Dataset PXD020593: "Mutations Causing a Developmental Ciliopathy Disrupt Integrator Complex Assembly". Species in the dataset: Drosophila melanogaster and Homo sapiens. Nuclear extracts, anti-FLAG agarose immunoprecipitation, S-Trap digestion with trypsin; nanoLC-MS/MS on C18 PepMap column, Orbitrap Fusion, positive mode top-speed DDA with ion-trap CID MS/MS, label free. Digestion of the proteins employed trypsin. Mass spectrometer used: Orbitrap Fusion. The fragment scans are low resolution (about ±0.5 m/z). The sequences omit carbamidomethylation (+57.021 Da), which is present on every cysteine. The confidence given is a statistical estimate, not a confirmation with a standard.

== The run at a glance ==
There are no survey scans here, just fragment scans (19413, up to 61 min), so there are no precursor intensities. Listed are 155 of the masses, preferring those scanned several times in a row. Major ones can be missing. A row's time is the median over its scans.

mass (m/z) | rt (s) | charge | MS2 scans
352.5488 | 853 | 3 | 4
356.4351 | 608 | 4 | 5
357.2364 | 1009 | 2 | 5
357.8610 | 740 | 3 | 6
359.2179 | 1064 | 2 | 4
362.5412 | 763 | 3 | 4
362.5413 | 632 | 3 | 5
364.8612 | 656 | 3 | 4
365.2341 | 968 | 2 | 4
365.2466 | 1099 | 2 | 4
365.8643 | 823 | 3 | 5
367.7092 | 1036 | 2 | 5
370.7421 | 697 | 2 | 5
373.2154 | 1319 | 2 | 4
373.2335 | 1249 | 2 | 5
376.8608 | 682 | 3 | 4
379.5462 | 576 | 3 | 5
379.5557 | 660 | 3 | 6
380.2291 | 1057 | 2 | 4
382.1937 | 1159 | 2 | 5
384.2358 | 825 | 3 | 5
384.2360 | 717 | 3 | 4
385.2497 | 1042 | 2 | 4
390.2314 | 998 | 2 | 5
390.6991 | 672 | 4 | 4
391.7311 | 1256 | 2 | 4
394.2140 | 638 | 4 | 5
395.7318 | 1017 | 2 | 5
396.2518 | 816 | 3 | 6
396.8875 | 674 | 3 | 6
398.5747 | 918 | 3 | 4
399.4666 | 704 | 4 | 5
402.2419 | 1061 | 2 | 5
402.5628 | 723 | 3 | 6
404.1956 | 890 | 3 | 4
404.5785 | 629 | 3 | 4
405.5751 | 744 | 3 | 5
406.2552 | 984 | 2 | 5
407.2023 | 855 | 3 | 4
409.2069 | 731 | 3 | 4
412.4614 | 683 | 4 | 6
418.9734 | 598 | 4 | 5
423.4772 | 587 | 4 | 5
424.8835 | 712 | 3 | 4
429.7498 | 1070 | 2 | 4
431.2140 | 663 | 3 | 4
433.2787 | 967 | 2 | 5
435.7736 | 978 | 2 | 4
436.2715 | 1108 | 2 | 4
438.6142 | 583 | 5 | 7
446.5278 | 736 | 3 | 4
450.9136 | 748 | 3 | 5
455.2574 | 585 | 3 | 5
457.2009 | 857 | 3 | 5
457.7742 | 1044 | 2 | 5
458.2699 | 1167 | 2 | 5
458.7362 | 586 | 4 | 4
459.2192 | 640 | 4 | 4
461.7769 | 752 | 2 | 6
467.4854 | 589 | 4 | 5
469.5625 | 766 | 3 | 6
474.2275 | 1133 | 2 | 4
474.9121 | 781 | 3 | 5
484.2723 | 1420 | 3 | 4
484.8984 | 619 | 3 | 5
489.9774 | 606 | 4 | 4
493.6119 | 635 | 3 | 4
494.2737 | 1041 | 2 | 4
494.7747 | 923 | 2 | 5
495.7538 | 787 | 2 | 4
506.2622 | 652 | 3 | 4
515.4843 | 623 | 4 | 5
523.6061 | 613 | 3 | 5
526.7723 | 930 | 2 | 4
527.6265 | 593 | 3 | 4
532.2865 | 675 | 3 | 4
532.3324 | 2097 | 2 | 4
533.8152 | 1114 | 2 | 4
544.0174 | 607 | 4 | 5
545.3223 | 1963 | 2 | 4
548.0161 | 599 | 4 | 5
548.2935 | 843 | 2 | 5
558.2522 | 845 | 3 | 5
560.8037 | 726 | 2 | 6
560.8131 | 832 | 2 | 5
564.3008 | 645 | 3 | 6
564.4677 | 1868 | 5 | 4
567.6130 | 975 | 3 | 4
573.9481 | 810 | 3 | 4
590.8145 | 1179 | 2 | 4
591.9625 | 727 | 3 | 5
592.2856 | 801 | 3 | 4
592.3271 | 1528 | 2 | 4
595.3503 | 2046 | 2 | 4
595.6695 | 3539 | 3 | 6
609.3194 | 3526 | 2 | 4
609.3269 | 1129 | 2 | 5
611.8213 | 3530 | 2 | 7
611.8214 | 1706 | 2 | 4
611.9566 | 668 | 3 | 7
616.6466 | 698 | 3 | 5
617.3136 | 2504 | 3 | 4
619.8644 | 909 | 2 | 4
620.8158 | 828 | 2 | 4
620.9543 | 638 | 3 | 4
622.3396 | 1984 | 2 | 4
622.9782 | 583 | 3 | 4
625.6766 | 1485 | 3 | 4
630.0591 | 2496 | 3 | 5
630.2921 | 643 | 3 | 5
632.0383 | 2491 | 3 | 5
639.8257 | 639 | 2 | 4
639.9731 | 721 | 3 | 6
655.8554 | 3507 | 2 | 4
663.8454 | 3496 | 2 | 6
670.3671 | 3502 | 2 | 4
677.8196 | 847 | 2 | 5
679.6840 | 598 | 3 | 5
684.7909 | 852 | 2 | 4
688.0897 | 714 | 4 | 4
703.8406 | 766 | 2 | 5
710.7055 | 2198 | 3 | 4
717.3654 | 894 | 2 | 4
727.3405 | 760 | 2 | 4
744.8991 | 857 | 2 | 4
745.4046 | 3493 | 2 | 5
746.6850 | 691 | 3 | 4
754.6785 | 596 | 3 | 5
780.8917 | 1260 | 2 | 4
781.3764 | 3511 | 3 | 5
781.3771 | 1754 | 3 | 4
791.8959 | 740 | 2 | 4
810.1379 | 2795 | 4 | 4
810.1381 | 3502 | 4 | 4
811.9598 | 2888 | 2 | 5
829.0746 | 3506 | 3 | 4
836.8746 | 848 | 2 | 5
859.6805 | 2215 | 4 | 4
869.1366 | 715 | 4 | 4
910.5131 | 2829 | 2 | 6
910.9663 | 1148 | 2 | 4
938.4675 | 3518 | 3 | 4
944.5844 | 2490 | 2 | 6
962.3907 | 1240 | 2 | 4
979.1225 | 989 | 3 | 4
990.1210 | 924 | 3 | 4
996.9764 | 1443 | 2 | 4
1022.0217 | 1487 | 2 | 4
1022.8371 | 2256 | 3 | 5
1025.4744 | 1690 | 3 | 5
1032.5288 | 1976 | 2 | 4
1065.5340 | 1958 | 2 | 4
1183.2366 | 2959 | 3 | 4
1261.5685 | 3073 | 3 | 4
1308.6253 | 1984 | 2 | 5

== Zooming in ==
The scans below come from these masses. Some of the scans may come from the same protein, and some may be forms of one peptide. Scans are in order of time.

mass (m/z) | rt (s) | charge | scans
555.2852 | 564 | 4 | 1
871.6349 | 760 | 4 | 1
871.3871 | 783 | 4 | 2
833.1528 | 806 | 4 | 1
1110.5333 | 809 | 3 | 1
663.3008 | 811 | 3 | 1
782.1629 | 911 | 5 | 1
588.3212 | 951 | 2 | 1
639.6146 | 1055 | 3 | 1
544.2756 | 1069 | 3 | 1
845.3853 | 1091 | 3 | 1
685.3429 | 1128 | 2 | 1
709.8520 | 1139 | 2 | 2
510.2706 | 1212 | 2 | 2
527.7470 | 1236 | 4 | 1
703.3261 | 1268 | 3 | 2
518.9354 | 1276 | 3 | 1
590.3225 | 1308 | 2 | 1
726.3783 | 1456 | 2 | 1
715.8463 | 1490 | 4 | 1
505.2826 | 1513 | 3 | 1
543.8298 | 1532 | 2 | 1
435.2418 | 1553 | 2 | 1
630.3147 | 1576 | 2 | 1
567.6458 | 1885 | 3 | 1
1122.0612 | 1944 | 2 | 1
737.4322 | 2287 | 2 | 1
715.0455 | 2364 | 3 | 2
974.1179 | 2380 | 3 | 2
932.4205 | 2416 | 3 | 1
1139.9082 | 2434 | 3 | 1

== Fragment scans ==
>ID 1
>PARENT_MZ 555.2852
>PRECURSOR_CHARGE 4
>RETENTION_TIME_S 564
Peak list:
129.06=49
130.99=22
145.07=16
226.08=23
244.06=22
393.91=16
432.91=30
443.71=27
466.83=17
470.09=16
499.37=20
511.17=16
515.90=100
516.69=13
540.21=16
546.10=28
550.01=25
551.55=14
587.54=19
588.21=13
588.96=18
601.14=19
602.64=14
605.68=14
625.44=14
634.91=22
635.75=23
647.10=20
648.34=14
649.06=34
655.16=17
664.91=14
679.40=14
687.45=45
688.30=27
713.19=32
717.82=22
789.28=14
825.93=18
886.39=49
Likeliest peptide: SAPPSQPKEPANKPAATNGEAR
Certainty: 0.99
Ion assignments: a2 = 130.99; y13^3 = 432.91; y9^2 = 443.71; y5 = 546.10; b12^2 = 602.64; y6 = 647.10; y13^2 = 649.06; y19^3 = 655.16; y20^3 = 687.45; y14^2 = 713.19; y8 = 789.28; y16^2 = 825.93; y9 = 886.39

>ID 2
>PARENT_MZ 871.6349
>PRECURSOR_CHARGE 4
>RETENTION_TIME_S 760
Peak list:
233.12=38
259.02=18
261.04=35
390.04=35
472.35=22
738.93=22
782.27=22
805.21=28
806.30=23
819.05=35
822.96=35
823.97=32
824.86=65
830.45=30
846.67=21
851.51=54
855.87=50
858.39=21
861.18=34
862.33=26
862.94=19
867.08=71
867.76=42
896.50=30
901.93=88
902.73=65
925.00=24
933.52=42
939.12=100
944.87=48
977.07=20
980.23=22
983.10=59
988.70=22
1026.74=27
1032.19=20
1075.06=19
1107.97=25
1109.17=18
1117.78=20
Likeliest peptide: unassigned

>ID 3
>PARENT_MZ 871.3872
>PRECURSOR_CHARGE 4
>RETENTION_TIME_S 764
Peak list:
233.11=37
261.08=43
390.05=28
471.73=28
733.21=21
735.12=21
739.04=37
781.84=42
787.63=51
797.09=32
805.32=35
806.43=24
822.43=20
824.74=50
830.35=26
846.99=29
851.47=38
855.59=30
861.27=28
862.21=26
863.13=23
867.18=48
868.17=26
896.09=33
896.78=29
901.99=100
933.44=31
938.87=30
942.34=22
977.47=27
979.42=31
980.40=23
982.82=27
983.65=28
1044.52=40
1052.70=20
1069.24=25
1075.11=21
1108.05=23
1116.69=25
Likeliest peptide: MEEM(ox)DQSQQQQQQQQHQQQQHGEIMLSR
Certainty: 0.90
Ion assignments: a2 = 233.11; b2 = 261.08; b3 = 390.05; y8^2 = 471.73; y19^3 = 787.63; y7 = 805.32; y20^3 = 830.35; y22^3 = 901.99; y8 = 942.34; y24^3 = 982.82; y17^2 = 1052.70; y26^3 = 1075.11; y18^2 = 1116.69

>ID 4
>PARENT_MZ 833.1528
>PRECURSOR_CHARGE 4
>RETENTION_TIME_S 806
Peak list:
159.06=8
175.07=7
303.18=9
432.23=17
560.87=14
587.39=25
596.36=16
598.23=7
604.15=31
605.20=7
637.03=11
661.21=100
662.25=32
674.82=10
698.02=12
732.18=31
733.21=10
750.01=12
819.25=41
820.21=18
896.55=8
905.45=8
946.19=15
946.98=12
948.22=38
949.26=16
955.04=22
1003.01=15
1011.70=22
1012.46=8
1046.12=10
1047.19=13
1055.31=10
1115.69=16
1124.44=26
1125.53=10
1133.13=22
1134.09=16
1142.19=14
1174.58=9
Likeliest peptide: QTLHQQQQQAPQQHQVLSSSVESAGGDEQR
Certainty: 0.99
Ion assignments: y1 = 175.07; y2 = 303.18; y3 = 432.23; b9^2 = 560.87; b10^2 = 596.36; y5 = 604.15; y5+i = 605.20; b16^3 = 637.03; y6 = 661.21; y6+i = 662.25; b17^3 = 674.82; y7 = 732.18; y7+i = 733.21; y8 = 819.25; y8+i = 820.21; b15-18^2 = 896.55; b15^2 = 905.45; y9 = 948.22; y9+i = 949.26; b16^2 = 955.04; b17^2 = 1011.70; b18-18^2 = 1046.12; y10 = 1047.19; b18^2 = 1055.31; b20-18^2 = 1133.13; b20^2 = 1142.19; b10-17 = 1174.58

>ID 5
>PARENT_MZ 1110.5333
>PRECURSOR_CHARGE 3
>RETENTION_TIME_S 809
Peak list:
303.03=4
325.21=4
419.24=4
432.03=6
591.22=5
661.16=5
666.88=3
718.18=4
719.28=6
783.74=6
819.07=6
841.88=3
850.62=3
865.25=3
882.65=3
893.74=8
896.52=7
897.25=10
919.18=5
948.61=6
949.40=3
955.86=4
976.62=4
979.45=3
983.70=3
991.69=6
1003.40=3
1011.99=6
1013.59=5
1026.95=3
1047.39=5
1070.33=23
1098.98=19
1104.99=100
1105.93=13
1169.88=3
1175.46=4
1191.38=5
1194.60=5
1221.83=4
Same neutral mass as scan 4, at another charge and at about the same time. The peaks in common include that scan's y2, y3, y6 and y10.
Likeliest peptide: QTLHQQQQQAPQQHQVLSSSVESAGGDEQR
Certainty: 0.90
Ion assignments: y2 = 303.03; y3 = 432.03; b5-17 = 591.22; y6 = 661.16; b6-18 = 718.18; b6-17 = 719.28; b15-17^2 = 897.25; y10 = 1047.39; y20^2 = 1070.33; b19^2 = 1098.98

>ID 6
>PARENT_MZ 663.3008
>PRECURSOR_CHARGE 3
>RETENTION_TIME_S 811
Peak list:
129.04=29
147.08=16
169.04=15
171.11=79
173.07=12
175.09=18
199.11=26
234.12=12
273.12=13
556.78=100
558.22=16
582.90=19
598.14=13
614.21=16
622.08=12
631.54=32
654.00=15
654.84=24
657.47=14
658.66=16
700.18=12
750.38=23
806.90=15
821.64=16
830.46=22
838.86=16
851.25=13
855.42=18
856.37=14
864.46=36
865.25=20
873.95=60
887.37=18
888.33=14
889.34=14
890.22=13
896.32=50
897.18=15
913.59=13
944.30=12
Likeliest peptide: AGLSCSNCHTTHTSLWR
Certainty: 0.90
Ion assignments: b2 = 129.04; y1 = 175.09; b6-18 = 558.22; b12-18^2 = 654.84; parent-18^3 = 657.47; y12^2 = 750.38; y13^2 = 830.46; y14^2 = 873.95

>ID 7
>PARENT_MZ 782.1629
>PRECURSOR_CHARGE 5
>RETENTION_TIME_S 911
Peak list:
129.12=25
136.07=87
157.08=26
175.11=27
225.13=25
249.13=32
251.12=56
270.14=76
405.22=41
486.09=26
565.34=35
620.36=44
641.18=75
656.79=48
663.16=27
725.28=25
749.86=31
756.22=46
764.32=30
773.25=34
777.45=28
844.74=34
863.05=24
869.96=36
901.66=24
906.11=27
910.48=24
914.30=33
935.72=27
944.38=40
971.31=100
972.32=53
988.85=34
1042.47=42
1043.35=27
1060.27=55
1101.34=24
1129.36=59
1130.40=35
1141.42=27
Likeliest peptide: VGLYGSSPSNPHPQQHLMSSSTGSNVQSAGGTDGGGASHR
Certainty: 0.90
Ion assignments: a2 = 129.12; Y immonium = 136.07; b2 or y1-18 = 157.08; y1 = 175.11; b3 = 270.14; y11^2 = 486.09; y13^2 = 565.34; y7 = 641.18; y8 = 756.22; y20^2 = 901.66; y10 = 914.30; b10-18 = 944.38; y11 = 971.31; y11+i = 972.32; y22^2 = 988.85; y12 = 1042.47; y12+i = 1043.35; y13 = 1129.36; y13+i = 1130.40

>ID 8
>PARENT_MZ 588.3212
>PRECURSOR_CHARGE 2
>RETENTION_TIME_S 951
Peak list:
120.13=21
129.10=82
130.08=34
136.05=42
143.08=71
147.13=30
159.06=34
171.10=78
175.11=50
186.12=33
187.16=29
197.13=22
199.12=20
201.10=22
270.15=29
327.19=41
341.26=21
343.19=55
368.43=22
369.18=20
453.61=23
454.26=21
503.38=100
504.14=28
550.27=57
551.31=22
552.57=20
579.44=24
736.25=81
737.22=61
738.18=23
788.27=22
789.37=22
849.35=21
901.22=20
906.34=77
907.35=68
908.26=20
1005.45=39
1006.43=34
Likeliest peptide: AVVGIWSCKR
Certainty: 0.99
Ion assignments: a2 = 143.08; W immonium = 159.06; b2 = 171.10; y1 = 175.11; b3 = 270.15; b4 = 327.19; y5^2 = 369.18; y7^2 = 453.61; y8^2 = 503.38; y4 = 550.27; y4+i = 551.31; parent-18^2 = 579.44; y5 = 736.25; y6 = 849.35; y7 = 906.34; y8 = 1005.45

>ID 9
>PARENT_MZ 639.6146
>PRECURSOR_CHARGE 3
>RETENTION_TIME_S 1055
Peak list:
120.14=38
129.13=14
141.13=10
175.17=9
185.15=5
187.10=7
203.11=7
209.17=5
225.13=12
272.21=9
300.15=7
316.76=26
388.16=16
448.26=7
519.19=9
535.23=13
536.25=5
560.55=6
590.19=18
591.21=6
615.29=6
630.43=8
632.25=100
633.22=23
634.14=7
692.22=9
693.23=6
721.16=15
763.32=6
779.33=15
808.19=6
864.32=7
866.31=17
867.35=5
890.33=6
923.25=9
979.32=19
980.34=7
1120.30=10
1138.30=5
Likeliest peptide: SHYMAMSDQSFPSTTAR
Certainty: 0.99
Ion assignments: F immonium = 120.14; y1 = 175.17; b2 = 225.13; y6^2 = 316.76; b3 = 388.16; y4 = 448.26; b4 = 519.19; y5 = 535.23; y5+i = 536.25; b5 = 590.19; b5+i = 591.21; y6-17 = 615.29; y6 = 632.25; y6+i = 633.22; b12^2 = 692.22; b6 = 721.16; y7 = 779.33; b7 = 808.19; y8 = 866.31; y8+i = 867.35; b8 = 923.25; b10-18 = 1120.30; b10 = 1138.30

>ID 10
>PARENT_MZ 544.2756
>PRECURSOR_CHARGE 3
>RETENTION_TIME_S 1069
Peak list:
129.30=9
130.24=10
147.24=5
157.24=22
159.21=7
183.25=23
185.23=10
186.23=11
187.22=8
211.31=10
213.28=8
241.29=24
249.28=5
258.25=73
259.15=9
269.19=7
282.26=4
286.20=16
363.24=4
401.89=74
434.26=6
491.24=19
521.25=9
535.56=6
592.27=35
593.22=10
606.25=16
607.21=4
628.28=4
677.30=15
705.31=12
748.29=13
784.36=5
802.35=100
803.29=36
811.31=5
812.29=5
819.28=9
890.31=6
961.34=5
Likeliest peptide: AISAANAAAAAAADGTTGR
Certainty: 0.99
Ion assignments: b2 = 185.23; y4 = 434.26; y5 = 491.24; y6 = 606.25; y6+i = 607.21; y7 = 677.30; y8 = 748.29; y9-17 = 802.35; y9-17+i = 803.29; y9 = 819.28; y10 = 890.31; y11 = 961.34

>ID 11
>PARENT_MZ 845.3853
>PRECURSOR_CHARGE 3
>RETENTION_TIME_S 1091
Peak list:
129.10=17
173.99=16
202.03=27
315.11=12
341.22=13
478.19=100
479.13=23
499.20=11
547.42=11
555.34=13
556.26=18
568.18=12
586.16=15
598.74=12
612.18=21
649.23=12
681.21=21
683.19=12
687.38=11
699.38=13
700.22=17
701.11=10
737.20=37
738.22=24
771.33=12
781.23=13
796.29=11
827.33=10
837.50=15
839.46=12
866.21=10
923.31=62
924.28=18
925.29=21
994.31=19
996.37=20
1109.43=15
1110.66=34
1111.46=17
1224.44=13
Likeliest peptide: NSLDNRPGAANLSDDAGEGSDPSFK
Certainty: 0.99
Ion assignments: y1-18 = 129.10; a2 = 173.99; b2 = 202.03; b3 = 315.11; y4 = 478.19; y4+i = 479.13; b10^2 = 499.20; y11^2 = 555.34; b12^2 = 612.18; b6-17 = 683.19; b6 = 700.22; b6+i = 701.11; y7 = 737.20; b15^2 = 771.33; y16-18^2 = 796.29; parent-18^3 = 839.46; y8 = 866.21; y9 = 923.31; y9+i = 924.28; b9 = 925.29; y10 = 994.31; b10 = 996.37; y11 = 1109.43; y22^2 = 1110.66; y12 = 1224.44

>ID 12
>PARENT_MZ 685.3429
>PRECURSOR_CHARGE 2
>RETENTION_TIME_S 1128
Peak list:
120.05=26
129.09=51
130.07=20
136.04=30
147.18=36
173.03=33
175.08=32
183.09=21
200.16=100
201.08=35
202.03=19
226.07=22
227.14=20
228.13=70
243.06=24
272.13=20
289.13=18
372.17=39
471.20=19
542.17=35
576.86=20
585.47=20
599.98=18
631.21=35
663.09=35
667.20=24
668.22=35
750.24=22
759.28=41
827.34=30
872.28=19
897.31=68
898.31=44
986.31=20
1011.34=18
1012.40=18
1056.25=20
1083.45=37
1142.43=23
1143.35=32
Likeliest peptide: NIMNPAEEVGPAK
Certainty: 0.99
Ion assignments: y1-18 = 129.09; y1 = 147.18; a2 = 200.16; b2 = 228.13; y4 = 372.17; y5 = 471.20; y9 = 897.31; y9+i = 898.31; y10 = 1011.34; y11 = 1142.43

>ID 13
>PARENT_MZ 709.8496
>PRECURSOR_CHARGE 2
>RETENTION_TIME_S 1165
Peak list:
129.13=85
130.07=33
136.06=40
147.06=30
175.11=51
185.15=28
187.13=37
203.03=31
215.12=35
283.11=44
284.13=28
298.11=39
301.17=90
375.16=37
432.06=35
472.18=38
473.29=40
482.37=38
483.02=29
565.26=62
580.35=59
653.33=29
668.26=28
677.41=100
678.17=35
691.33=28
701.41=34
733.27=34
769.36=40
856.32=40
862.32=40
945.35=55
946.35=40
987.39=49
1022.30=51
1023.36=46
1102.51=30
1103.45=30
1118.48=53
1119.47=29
Likeliest peptide: NSVMMSGFPHAIK
Certainty: 0.99
Ion assignments: y1-18 = 129.13; y1 = 147.06; b2-17 = 185.15; b3-18 = 283.11; b3 = 301.17; b4 = 432.06; y5 = 565.26; b11^2 = 580.35; y12^2 = 653.33; y7 = 769.36; y8 = 856.32; y9 = 987.39; y10 = 1118.48; y10+i = 1119.47

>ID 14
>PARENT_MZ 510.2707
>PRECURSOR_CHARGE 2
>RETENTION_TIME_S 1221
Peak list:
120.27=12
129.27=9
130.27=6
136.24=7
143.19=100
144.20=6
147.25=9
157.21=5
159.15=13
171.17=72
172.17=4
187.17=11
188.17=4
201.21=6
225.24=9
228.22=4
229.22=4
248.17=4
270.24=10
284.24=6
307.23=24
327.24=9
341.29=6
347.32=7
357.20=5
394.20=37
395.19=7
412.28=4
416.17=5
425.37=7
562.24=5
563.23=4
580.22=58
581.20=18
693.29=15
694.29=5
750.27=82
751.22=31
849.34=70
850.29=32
Against scan 8, the neutral mass is about 156.10 Da lighter. Recurring here: that scan's b2, b3 and b4. Moved by the same mass: scan 8's y4 to 394.20 (y3 here), y5 to 580.22 (y4 here), y6 to 693.29 (y5 here), y7 to 750.27 (y6 here), y8 to 849.34 (y7 here).
Likeliest peptide: AVVGIWSCK
Certainty: 0.99
Ion assignments: y1-18 = 129.27; a2 = 143.19; y1 = 147.25; W immonium = 159.15; b2 = 171.17; b3 = 270.24; y2 = 307.23; b4 = 327.24; y5^2 = 347.32; y3 = 394.20; y3+i = 395.19; a5 = 412.28; y7^2 = 425.37; y4-18 = 562.24; y4 = 580.22; y4+i = 581.20; y5 = 693.29; y5+i = 694.29; y6 = 750.27; y6+i = 751.22; y7 = 849.34; y7+i = 850.29

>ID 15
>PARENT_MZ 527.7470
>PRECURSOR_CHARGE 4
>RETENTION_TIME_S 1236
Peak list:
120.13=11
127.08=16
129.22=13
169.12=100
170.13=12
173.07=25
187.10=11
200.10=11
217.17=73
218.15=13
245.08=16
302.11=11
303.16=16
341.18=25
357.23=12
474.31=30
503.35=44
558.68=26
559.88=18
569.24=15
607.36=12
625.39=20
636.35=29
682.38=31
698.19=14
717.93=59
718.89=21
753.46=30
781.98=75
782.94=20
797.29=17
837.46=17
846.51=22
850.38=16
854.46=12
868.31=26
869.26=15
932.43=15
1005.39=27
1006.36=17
Likeliest peptide: LMGDEGAANMIHAVEHEQR
Certainty: 0.99
Ion assignments: a2 = 217.17; b2 = 245.08; b3 = 302.11; y2 = 303.16; y8^2 = 503.35; y4 = 569.24; y10^2 = 625.39; y11^2 = 682.38; y5 = 698.19; y12^2 = 717.93; y13^2 = 753.46; y14^2 = 781.98; y6 = 797.29; y15-18^2 = 837.46; y15^2 = 846.51; y7-18 = 850.38; y7 = 868.31; y7+i = 869.26; y17^2 = 932.43; y8 = 1005.39; y8+i = 1006.36

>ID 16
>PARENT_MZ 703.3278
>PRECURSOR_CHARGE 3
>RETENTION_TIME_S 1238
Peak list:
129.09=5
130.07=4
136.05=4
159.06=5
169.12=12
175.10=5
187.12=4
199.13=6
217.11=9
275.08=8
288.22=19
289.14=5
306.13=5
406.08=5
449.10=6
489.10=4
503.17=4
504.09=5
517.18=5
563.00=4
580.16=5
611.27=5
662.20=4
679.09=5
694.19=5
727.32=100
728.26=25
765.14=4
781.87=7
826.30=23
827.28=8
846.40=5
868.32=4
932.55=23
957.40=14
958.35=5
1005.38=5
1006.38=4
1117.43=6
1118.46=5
Same neutral mass as scan 15, at another charge and at about the same time. The peaks in common include scan 15's y7, y8, y14^2, y15^2 and y17^2.
Likeliest peptide: LMGDEGAANMIHAVEHEQR
Certainty: 0.90
Ion assignments: y1 = 175.10; a2 = 217.11; b8-18 = 727.32; b8-18+i = 728.26; y14^2 = 781.87; y15^2 = 846.40; y7 = 868.32; y17^2 = 932.55; y8 = 1005.38; y8+i = 1006.38

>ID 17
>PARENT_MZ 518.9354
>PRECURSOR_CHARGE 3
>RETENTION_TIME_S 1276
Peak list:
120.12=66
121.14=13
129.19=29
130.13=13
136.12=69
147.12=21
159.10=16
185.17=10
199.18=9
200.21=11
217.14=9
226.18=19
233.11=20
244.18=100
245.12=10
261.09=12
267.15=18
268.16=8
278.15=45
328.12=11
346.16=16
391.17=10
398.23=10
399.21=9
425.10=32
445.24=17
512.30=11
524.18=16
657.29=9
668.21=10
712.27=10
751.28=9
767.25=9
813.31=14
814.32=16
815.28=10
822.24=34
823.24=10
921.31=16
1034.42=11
Likeliest peptide: YNLVANIVHDGDPK
Certainty: 0.99
Ion assignments: y1-18 = 129.19; Y immonium = 136.12; y1 = 147.12; y2-18 = 226.18; y2 = 244.18; b2-17 = 261.09; b2 = 278.15; b3 = 391.17; y4-18 = 398.23; b6-18 = 657.29; y6 = 668.21; y7 = 767.25

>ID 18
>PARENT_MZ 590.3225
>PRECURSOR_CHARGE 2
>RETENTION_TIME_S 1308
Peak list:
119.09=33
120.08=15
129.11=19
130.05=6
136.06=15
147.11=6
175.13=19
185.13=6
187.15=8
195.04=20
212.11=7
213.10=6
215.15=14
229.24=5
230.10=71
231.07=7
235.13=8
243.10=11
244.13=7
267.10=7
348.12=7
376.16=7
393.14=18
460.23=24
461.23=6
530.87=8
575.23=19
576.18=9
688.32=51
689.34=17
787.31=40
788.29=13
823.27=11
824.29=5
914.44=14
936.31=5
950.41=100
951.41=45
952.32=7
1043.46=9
Likeliest peptide: TQYVLDTLAR
Certainty: 0.99
Ion assignments: Y immonium = 136.06; y1 = 175.13; b2-18 = 212.11; b2 = 230.10; b3-17 = 376.16; b3 = 393.14; y4 = 460.23; y4+i = 461.23; y9-18^2 = 530.87; y5 = 575.23; y5+i = 576.18; y6 = 688.32; y6+i = 689.34; y7 = 787.31; y7+i = 788.29; y8 = 950.41; y8+i = 951.41

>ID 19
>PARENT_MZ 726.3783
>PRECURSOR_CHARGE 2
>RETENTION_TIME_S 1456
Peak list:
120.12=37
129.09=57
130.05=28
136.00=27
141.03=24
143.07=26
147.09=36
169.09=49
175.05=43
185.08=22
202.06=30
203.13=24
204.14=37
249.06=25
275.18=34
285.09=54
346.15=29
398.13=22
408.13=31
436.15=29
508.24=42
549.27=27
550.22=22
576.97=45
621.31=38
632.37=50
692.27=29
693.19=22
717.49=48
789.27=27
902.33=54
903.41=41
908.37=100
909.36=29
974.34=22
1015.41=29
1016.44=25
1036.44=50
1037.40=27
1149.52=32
Likeliest peptide: NSTLQSEALGYLR
Certainty: 0.99
Ion assignments: Y immonium = 136.00; y1 = 175.05; b2-17 = 185.08; b2 = 202.06; a3 = 275.18; b3-18 = 285.09; b4-18 = 398.13; y4 = 508.24; y5 = 621.31; y6 = 692.27; parent-18^2 = 717.49; y8 = 908.37; y8+i = 909.36; y9 = 1036.44; y9+i = 1037.40; y10 = 1149.52

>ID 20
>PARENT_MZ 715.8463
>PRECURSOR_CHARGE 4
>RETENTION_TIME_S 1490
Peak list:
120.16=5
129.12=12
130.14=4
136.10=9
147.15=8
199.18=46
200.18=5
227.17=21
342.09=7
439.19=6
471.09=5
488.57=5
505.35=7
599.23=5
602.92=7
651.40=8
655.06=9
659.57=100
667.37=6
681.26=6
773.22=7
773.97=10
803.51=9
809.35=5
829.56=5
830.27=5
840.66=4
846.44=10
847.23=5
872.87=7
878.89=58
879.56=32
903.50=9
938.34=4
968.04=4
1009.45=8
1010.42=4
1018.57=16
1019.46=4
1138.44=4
Likeliest peptide: LLPEDEKTEFIDEYEAEKLEYEK
Certainty: 0.99
Ion assignments: F immonium = 120.16; y1-18 = 129.12; Y immonium = 136.10; y1 = 147.15; a2 = 199.18; b2 = 227.17; y3 = 439.19; y8^2 = 505.35; y10^2 = 651.40; y5 = 681.26; y12^2 = 773.22; y19^3 = 803.51; y6 = 809.35; y20^3 = 846.44; y21^3 = 878.89; y14^2 = 903.50; y7 = 938.34; y15^2 = 968.04; y8 = 1009.45; y8+i = 1010.42; y16^2 = 1018.57

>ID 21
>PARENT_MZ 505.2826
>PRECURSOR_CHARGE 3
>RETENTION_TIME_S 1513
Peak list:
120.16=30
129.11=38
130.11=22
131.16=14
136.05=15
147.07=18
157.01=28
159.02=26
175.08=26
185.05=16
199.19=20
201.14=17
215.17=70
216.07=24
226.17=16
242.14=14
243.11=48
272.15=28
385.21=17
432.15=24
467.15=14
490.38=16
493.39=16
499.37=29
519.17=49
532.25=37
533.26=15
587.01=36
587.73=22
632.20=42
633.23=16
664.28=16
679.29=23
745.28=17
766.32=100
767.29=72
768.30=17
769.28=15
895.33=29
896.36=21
Likeliest peptide: AISQAAQVLLSGAER
Certainty: 0.99
Ion assignments: y1-18 or a2 = 157.01; y1 = 175.08; b2 = 185.05; b3 = 272.15; b8^2 = 385.21; y4 = 432.15; parent-18^3 = 499.37; y5 = 519.17; y6 = 632.20; y6+i = 633.23; y7 = 745.28

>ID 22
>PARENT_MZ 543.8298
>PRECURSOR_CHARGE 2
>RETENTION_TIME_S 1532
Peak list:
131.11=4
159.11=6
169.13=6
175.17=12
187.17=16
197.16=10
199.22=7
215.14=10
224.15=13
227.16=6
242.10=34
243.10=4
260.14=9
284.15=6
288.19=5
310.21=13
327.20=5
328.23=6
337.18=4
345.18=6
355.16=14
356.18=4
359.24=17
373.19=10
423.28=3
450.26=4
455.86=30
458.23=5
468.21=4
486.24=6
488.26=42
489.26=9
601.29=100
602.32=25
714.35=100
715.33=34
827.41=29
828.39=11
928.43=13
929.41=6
Likeliest peptide: ASTLLIEALR
Certainty: 0.99
Ion assignments: a2 = 131.11; b2 = 159.11; y1 = 175.17; b3-18 = 242.10; b3 = 260.14; y2 = 288.19; a4 = 345.18; b4-18 = 355.16; b4-18+i = 356.18; y3 = 359.24; b4 = 373.19; y8-18^2 = 455.86; a5 = 458.23; b5-18 = 468.21; b5 = 486.24; y4 = 488.26; y4+i = 489.26; y5 = 601.29; y5+i = 602.32; y6 = 714.35; y6+i = 715.33; y7 = 827.41; y7+i = 828.39; y8 = 928.43; y8+i = 929.41

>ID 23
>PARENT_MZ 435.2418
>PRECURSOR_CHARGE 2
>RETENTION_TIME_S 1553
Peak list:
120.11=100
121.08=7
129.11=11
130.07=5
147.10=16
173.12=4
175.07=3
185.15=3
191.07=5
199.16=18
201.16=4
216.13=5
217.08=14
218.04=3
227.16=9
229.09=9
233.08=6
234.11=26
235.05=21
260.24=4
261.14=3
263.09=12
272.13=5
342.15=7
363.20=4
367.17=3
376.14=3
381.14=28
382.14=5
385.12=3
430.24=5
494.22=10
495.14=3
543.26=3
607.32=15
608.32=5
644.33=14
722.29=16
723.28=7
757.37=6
Likeliest peptide: FDLIFSK
Certainty: 0.99
Ion assignments: y1-18 = 129.11; y1 = 147.10; y2-18 = 216.13; y2-17 = 217.08; y2 = 234.11; b2 = 263.09; y3-18 = 363.20; b3 = 376.14; y3 = 381.14; y3+i = 382.14; y4 = 494.22; y4+i = 495.14; y5 = 607.32; y6 = 722.29; b6 = 723.28

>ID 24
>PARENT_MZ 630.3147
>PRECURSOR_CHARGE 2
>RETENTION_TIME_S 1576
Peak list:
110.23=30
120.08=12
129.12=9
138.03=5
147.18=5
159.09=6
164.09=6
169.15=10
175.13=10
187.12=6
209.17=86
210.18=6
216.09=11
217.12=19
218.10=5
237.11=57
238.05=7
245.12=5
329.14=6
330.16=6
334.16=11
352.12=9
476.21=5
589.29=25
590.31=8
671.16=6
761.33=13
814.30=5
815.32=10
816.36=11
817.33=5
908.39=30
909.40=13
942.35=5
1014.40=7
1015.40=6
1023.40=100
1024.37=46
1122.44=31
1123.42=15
Likeliest peptide: HVDFGDILGMR
Certainty: 0.99
Ion assignments: F immonium = 120.08; y1 = 175.13; a2 = 209.17; b2 = 237.11; b3-18 = 334.16; b3 = 352.12; y4 = 476.21; y5 = 589.29; y5+i = 590.31; b6 = 671.16; y7 = 761.33; y8 = 908.39; y8+i = 909.40; y9 = 1023.40; y9+i = 1024.37; y10 = 1122.44; y10+i = 1123.42

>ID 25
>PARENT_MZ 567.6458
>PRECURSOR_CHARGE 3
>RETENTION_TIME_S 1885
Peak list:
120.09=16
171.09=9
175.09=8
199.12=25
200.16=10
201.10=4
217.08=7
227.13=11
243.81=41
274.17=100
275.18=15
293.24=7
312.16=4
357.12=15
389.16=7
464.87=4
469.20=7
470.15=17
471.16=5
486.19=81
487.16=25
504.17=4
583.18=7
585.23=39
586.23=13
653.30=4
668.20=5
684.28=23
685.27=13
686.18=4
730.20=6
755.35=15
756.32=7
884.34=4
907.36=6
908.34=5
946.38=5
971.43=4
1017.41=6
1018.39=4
Likeliest peptide: LINEIFSEAVVPDVR
Certainty: 0.99
Ion assignments: F immonium = 120.09; b3^2 = 171.09; y1 = 175.09; a2 = 199.12; b2 = 227.13; y4^2 = 243.81; y2 = 274.17; y5^2 = 293.24; y3 = 389.16; b8-18^2 = 464.87; y4-17 = 469.20; b4 = 470.15; b4+i = 471.16; y4 = 486.19; y4+i = 487.16; b5 = 583.18; y5 = 585.23; y5+i = 586.23; y6 = 684.28; y6+i = 685.27; b6 = 730.20; y7 = 755.35; y7+i = 756.32; y8 = 884.34; b8 = 946.38; y9 = 971.43; b9 = 1017.41; b9+i = 1018.39

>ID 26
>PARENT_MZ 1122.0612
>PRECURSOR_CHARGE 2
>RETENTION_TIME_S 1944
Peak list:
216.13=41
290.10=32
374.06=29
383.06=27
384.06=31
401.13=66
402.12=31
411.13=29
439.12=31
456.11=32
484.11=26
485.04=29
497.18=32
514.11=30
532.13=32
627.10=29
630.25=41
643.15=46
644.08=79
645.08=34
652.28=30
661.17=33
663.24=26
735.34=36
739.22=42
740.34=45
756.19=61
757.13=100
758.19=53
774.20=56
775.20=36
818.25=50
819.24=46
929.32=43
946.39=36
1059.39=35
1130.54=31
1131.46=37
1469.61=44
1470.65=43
Likeliest peptide: NTGQMELPLEALQGMQNLQK
Certainty: 0.99
Ion assignments: b2 = 216.13; b4-18 = 383.06; b4-17 = 384.06; b4 = 401.13; y4-18 = 484.11; y4-17 = 485.04; b5-18 = 514.11; b5 = 532.13; y5 = 630.25; b6-18 = 643.15; b6-17 = 644.08; b6-17+i = 645.08; b6 = 661.17; y13^2 = 735.34; b7-18 = 756.19; b7-17 = 757.13; b7-17+i = 758.19; b7 = 774.20; b7+i = 775.20; y7 = 818.25; y8 = 946.39; y9 = 1059.39; y10 = 1130.54; y13 = 1469.61; y13+i = 1470.65

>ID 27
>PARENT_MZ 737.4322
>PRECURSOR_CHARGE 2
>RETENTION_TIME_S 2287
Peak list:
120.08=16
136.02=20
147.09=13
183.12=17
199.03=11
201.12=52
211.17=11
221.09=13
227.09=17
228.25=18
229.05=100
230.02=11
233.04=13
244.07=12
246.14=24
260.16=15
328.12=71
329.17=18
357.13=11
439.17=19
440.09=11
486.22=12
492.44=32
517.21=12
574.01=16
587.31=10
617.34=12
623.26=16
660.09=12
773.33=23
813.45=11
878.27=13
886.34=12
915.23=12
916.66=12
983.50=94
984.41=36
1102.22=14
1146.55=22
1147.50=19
Likeliest peptide: DLVYPLLDIALTK
Certainty: 0.99
Ion assignments: Y immonium = 136.02; y1 = 147.09; a2 = 201.12; b2-18 = 211.17; b2 = 229.05; b3 = 328.12; y9^2 = 492.44; y10^2 = 574.01; y11^2 = 623.26; y7 = 773.33; y8 = 886.34; y9 = 983.50; y9+i = 984.41; y10 = 1146.55; y10+i = 1147.50

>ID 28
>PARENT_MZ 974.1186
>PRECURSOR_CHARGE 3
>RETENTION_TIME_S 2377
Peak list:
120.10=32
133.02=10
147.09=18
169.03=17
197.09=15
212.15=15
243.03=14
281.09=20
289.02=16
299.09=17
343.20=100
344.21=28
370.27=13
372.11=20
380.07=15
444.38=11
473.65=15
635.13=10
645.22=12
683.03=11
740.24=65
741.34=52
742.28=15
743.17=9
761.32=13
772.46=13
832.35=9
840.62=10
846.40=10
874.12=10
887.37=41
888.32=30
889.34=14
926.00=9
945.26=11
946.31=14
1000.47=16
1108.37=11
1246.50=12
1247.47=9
Likeliest peptide: IEELCTGAAYCQFMDMLFPNSVPVK
Certainty: 0.99
Ion assignments: F immonium = 120.10; y1 = 147.09; b2 = 243.03; y3 = 343.20; b3 = 372.11; y8^2 = 444.38; b5 = 645.22; y7 = 740.24; b13^2 = 772.46; y8 = 887.37; b9 = 945.26; y9 = 1000.47; b10 = 1108.37; y11 = 1246.50; y11+i = 1247.47

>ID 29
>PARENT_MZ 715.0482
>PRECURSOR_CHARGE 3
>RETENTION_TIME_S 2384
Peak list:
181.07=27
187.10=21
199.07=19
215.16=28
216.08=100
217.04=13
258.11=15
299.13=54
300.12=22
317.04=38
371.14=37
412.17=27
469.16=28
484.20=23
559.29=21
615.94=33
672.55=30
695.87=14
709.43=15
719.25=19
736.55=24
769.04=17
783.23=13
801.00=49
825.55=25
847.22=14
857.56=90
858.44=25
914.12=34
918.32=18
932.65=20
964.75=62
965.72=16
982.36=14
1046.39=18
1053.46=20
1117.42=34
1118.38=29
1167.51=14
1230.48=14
Likeliest peptide: SQTILEQIIAQAQHIFM(ox)R
Certainty: 0.99
Ion assignments: b2-17 = 199.07; b2 = 216.08; b3-18 = 299.13; b3 = 317.04; b4-18 = 412.17; y3 = 469.16; y9^2 = 559.29; y10^2 = 615.94; y11^2 = 672.55; y5 = 719.25; y12^2 = 736.55; b7-17 = 783.23; y13^2 = 801.00; y6 = 847.22; y14^2 = 857.56; y15^2 = 914.12; y7 = 918.32; y16^2 = 964.75; y8 = 1046.39; y9 = 1117.42; y9+i = 1118.38; y10 = 1230.48

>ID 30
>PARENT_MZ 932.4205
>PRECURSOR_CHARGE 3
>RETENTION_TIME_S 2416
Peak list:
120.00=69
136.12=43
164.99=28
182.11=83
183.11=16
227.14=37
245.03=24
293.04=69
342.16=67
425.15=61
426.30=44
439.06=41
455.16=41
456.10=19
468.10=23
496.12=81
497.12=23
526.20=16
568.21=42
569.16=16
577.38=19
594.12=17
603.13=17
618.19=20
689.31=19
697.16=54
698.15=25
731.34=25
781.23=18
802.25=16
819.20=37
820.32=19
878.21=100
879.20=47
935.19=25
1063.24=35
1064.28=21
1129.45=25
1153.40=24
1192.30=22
Likeliest peptide: ILDILYATEDGFAPPDDAPPEDEEY
Certainty: 0.90
Ion assignments: F immonium = 120.00; Y immonium = 136.12; y1 = 182.11; b2 = 227.14; b3 = 342.16; b4 = 455.16; b5 = 568.21; b5+i = 569.16; b6 = 731.34; y6 = 781.23; b7 = 802.25; y7 = 878.21; y7+i = 879.20; b10-18 = 1129.45

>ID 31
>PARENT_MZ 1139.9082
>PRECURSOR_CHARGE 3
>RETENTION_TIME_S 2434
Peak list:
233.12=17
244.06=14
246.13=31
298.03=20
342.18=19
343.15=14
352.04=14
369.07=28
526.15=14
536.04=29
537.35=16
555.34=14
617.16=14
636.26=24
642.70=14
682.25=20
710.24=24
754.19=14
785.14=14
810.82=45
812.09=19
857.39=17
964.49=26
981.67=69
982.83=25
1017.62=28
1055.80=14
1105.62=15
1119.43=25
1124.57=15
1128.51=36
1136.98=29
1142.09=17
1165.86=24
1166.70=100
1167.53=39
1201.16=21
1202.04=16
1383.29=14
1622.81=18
Likeliest peptide: not identified

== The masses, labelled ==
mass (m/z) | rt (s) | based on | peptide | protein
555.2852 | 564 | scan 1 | SAPPSQPKEPANKPAATNGEAR | GEO05313p1 (Q9VI56)
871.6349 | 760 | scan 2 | not assigned | -
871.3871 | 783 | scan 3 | MEEM(ox)DQSQQQQQQQQHQQQQHGEIMLSR | srp
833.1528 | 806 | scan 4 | QTLHQQQQQAPQQHQVLSSSVESAGGDEQR | Larp4B
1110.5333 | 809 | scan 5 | QTLHQQQQQAPQQHQVLSSSVESAGGDEQR | Larp4B
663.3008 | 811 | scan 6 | AGLSCSNCHTTHTSLWR | srp
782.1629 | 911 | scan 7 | VGLYGSSPSNPHPQQHLMSSSTGSNVQSAGGTDGGGASHR | Larp4B
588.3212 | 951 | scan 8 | AVVGIWSCKR | RpL37A
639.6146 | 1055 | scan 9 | SHYMAMSDQSFPSTTAR | AMPdeam
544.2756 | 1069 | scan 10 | AISAANAAAAAAADGTTGR | srp
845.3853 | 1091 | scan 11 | NSLDNRPGAANLSDDAGEGSDPSFK | HIPP1
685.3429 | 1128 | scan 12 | NIMNPAEEVGPAK | Polr1G
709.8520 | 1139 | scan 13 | NSVMMSGFPHAIK | AMPdeam
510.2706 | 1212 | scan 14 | AVVGIWSCK | RpL37A
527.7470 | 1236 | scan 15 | LMGDEGAANMIHAVEHEQR | HIPP1
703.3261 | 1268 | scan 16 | LMGDEGAANMIHAVEHEQR | HIPP1
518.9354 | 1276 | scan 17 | YNLVANIVHDGDPK | Usp39
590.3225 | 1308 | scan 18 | TQYVLDTLAR | MED17
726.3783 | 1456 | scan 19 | NSTLQSEALGYLR | Polr1G
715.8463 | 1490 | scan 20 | LLPEDEKTEFIDEYEAEKLEYEK | Bap111
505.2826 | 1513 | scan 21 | AISQAAQVLLSGAER | MED17
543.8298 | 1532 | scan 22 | ASTLLIEALR | AMPdeam
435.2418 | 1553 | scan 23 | FDLIFSK | cDIP
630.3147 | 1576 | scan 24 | HVDFGDILGMR | Usp39
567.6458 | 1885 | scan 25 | LINEIFSEAVVPDVR | Bap111
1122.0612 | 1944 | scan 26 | NTGQMELPLEALQGMQNLQK | cDIP
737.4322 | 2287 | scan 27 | DLVYPLLDIALTK | Nucleolar pre-ribosomal-associated protein 1 (Q9VD07)
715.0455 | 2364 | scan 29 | SQTILEQIIAQAQHIFM(ox)R | MED17
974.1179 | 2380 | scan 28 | IEELCTGAAYCQFMDMLFPNSVPVK | Eb1-RA
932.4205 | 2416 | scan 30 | ILDILYATEDGFAPPDDAPPEDEEY | Eb1-RA
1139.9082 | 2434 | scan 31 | not assigned | -

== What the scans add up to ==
- Scans 3, 6 and 10: 3 peptides of Box A-binding factor (srp, P52172). These scans cover residues 687-705, 799-815 and 1180-1207 of its 1264 residues.
- Scans 4, 5 and 7: 2 peptides of La-related protein Larp4B (Larp4B, Q9I7T7). These scans cover residues 855-894 and 1101-1130 of its 1531 residues.
- Scans 8 and 14: 2 peptides of Large ribosomal subunit protein eL43 (RpL37A, Q9VMU4). These scans cover residues 50-59 of its 92 residues.
- Scans 9, 13 and 22: 3 peptides of AMP deaminase (AMPdeam, X2JEY5). These scans cover residues 180-189, 192-208 and 729-741 of its 798 residues.
- Scans 11, 15 and 16: 2 peptides of FI23914p1 (HIPP1, Q9VPB0). These scans cover residues 491-509 and 613-637 of its 926 residues.
- Scans 12 and 19: 2 peptides of GM15303p (Polr1G, Q9V493). These scans cover residues 89-101 and 248-260 of its 279 residues.
- Scans 17 and 24: 2 peptides of Ubiquitin carboxyl-terminal hydrolase 39 (Usp39, Q9VWP1). These scans cover residues 411-421 and 432-445 of its 494 residues.
- Scans 18, 21 and 29: 3 peptides of Mediator of RNA polymerase II transcription subunit 17 (MED17, Q9VEC1). These scans cover residues 136-150, 416-433 and 436-445 of its 642 residues.
- Scans 20 and 25: 2 peptides of Brahma-associated protein 111kD (Bap111, Q9BIW6). These scans cover residues 129-151 and 227-241 of its 749 residues.
- Scans 23 and 26: 2 peptides of Common Dpr-interacting protein (cDIP, Q9VDD5). These scans cover residues 378-397 and 522-528 of its 554 residues.
- Scans 28 and 30: 2 peptides of MIP15933p (Eb1-RA, D3DMK3). These scans cover residues 62-86 and 294-318 of its 318 residues.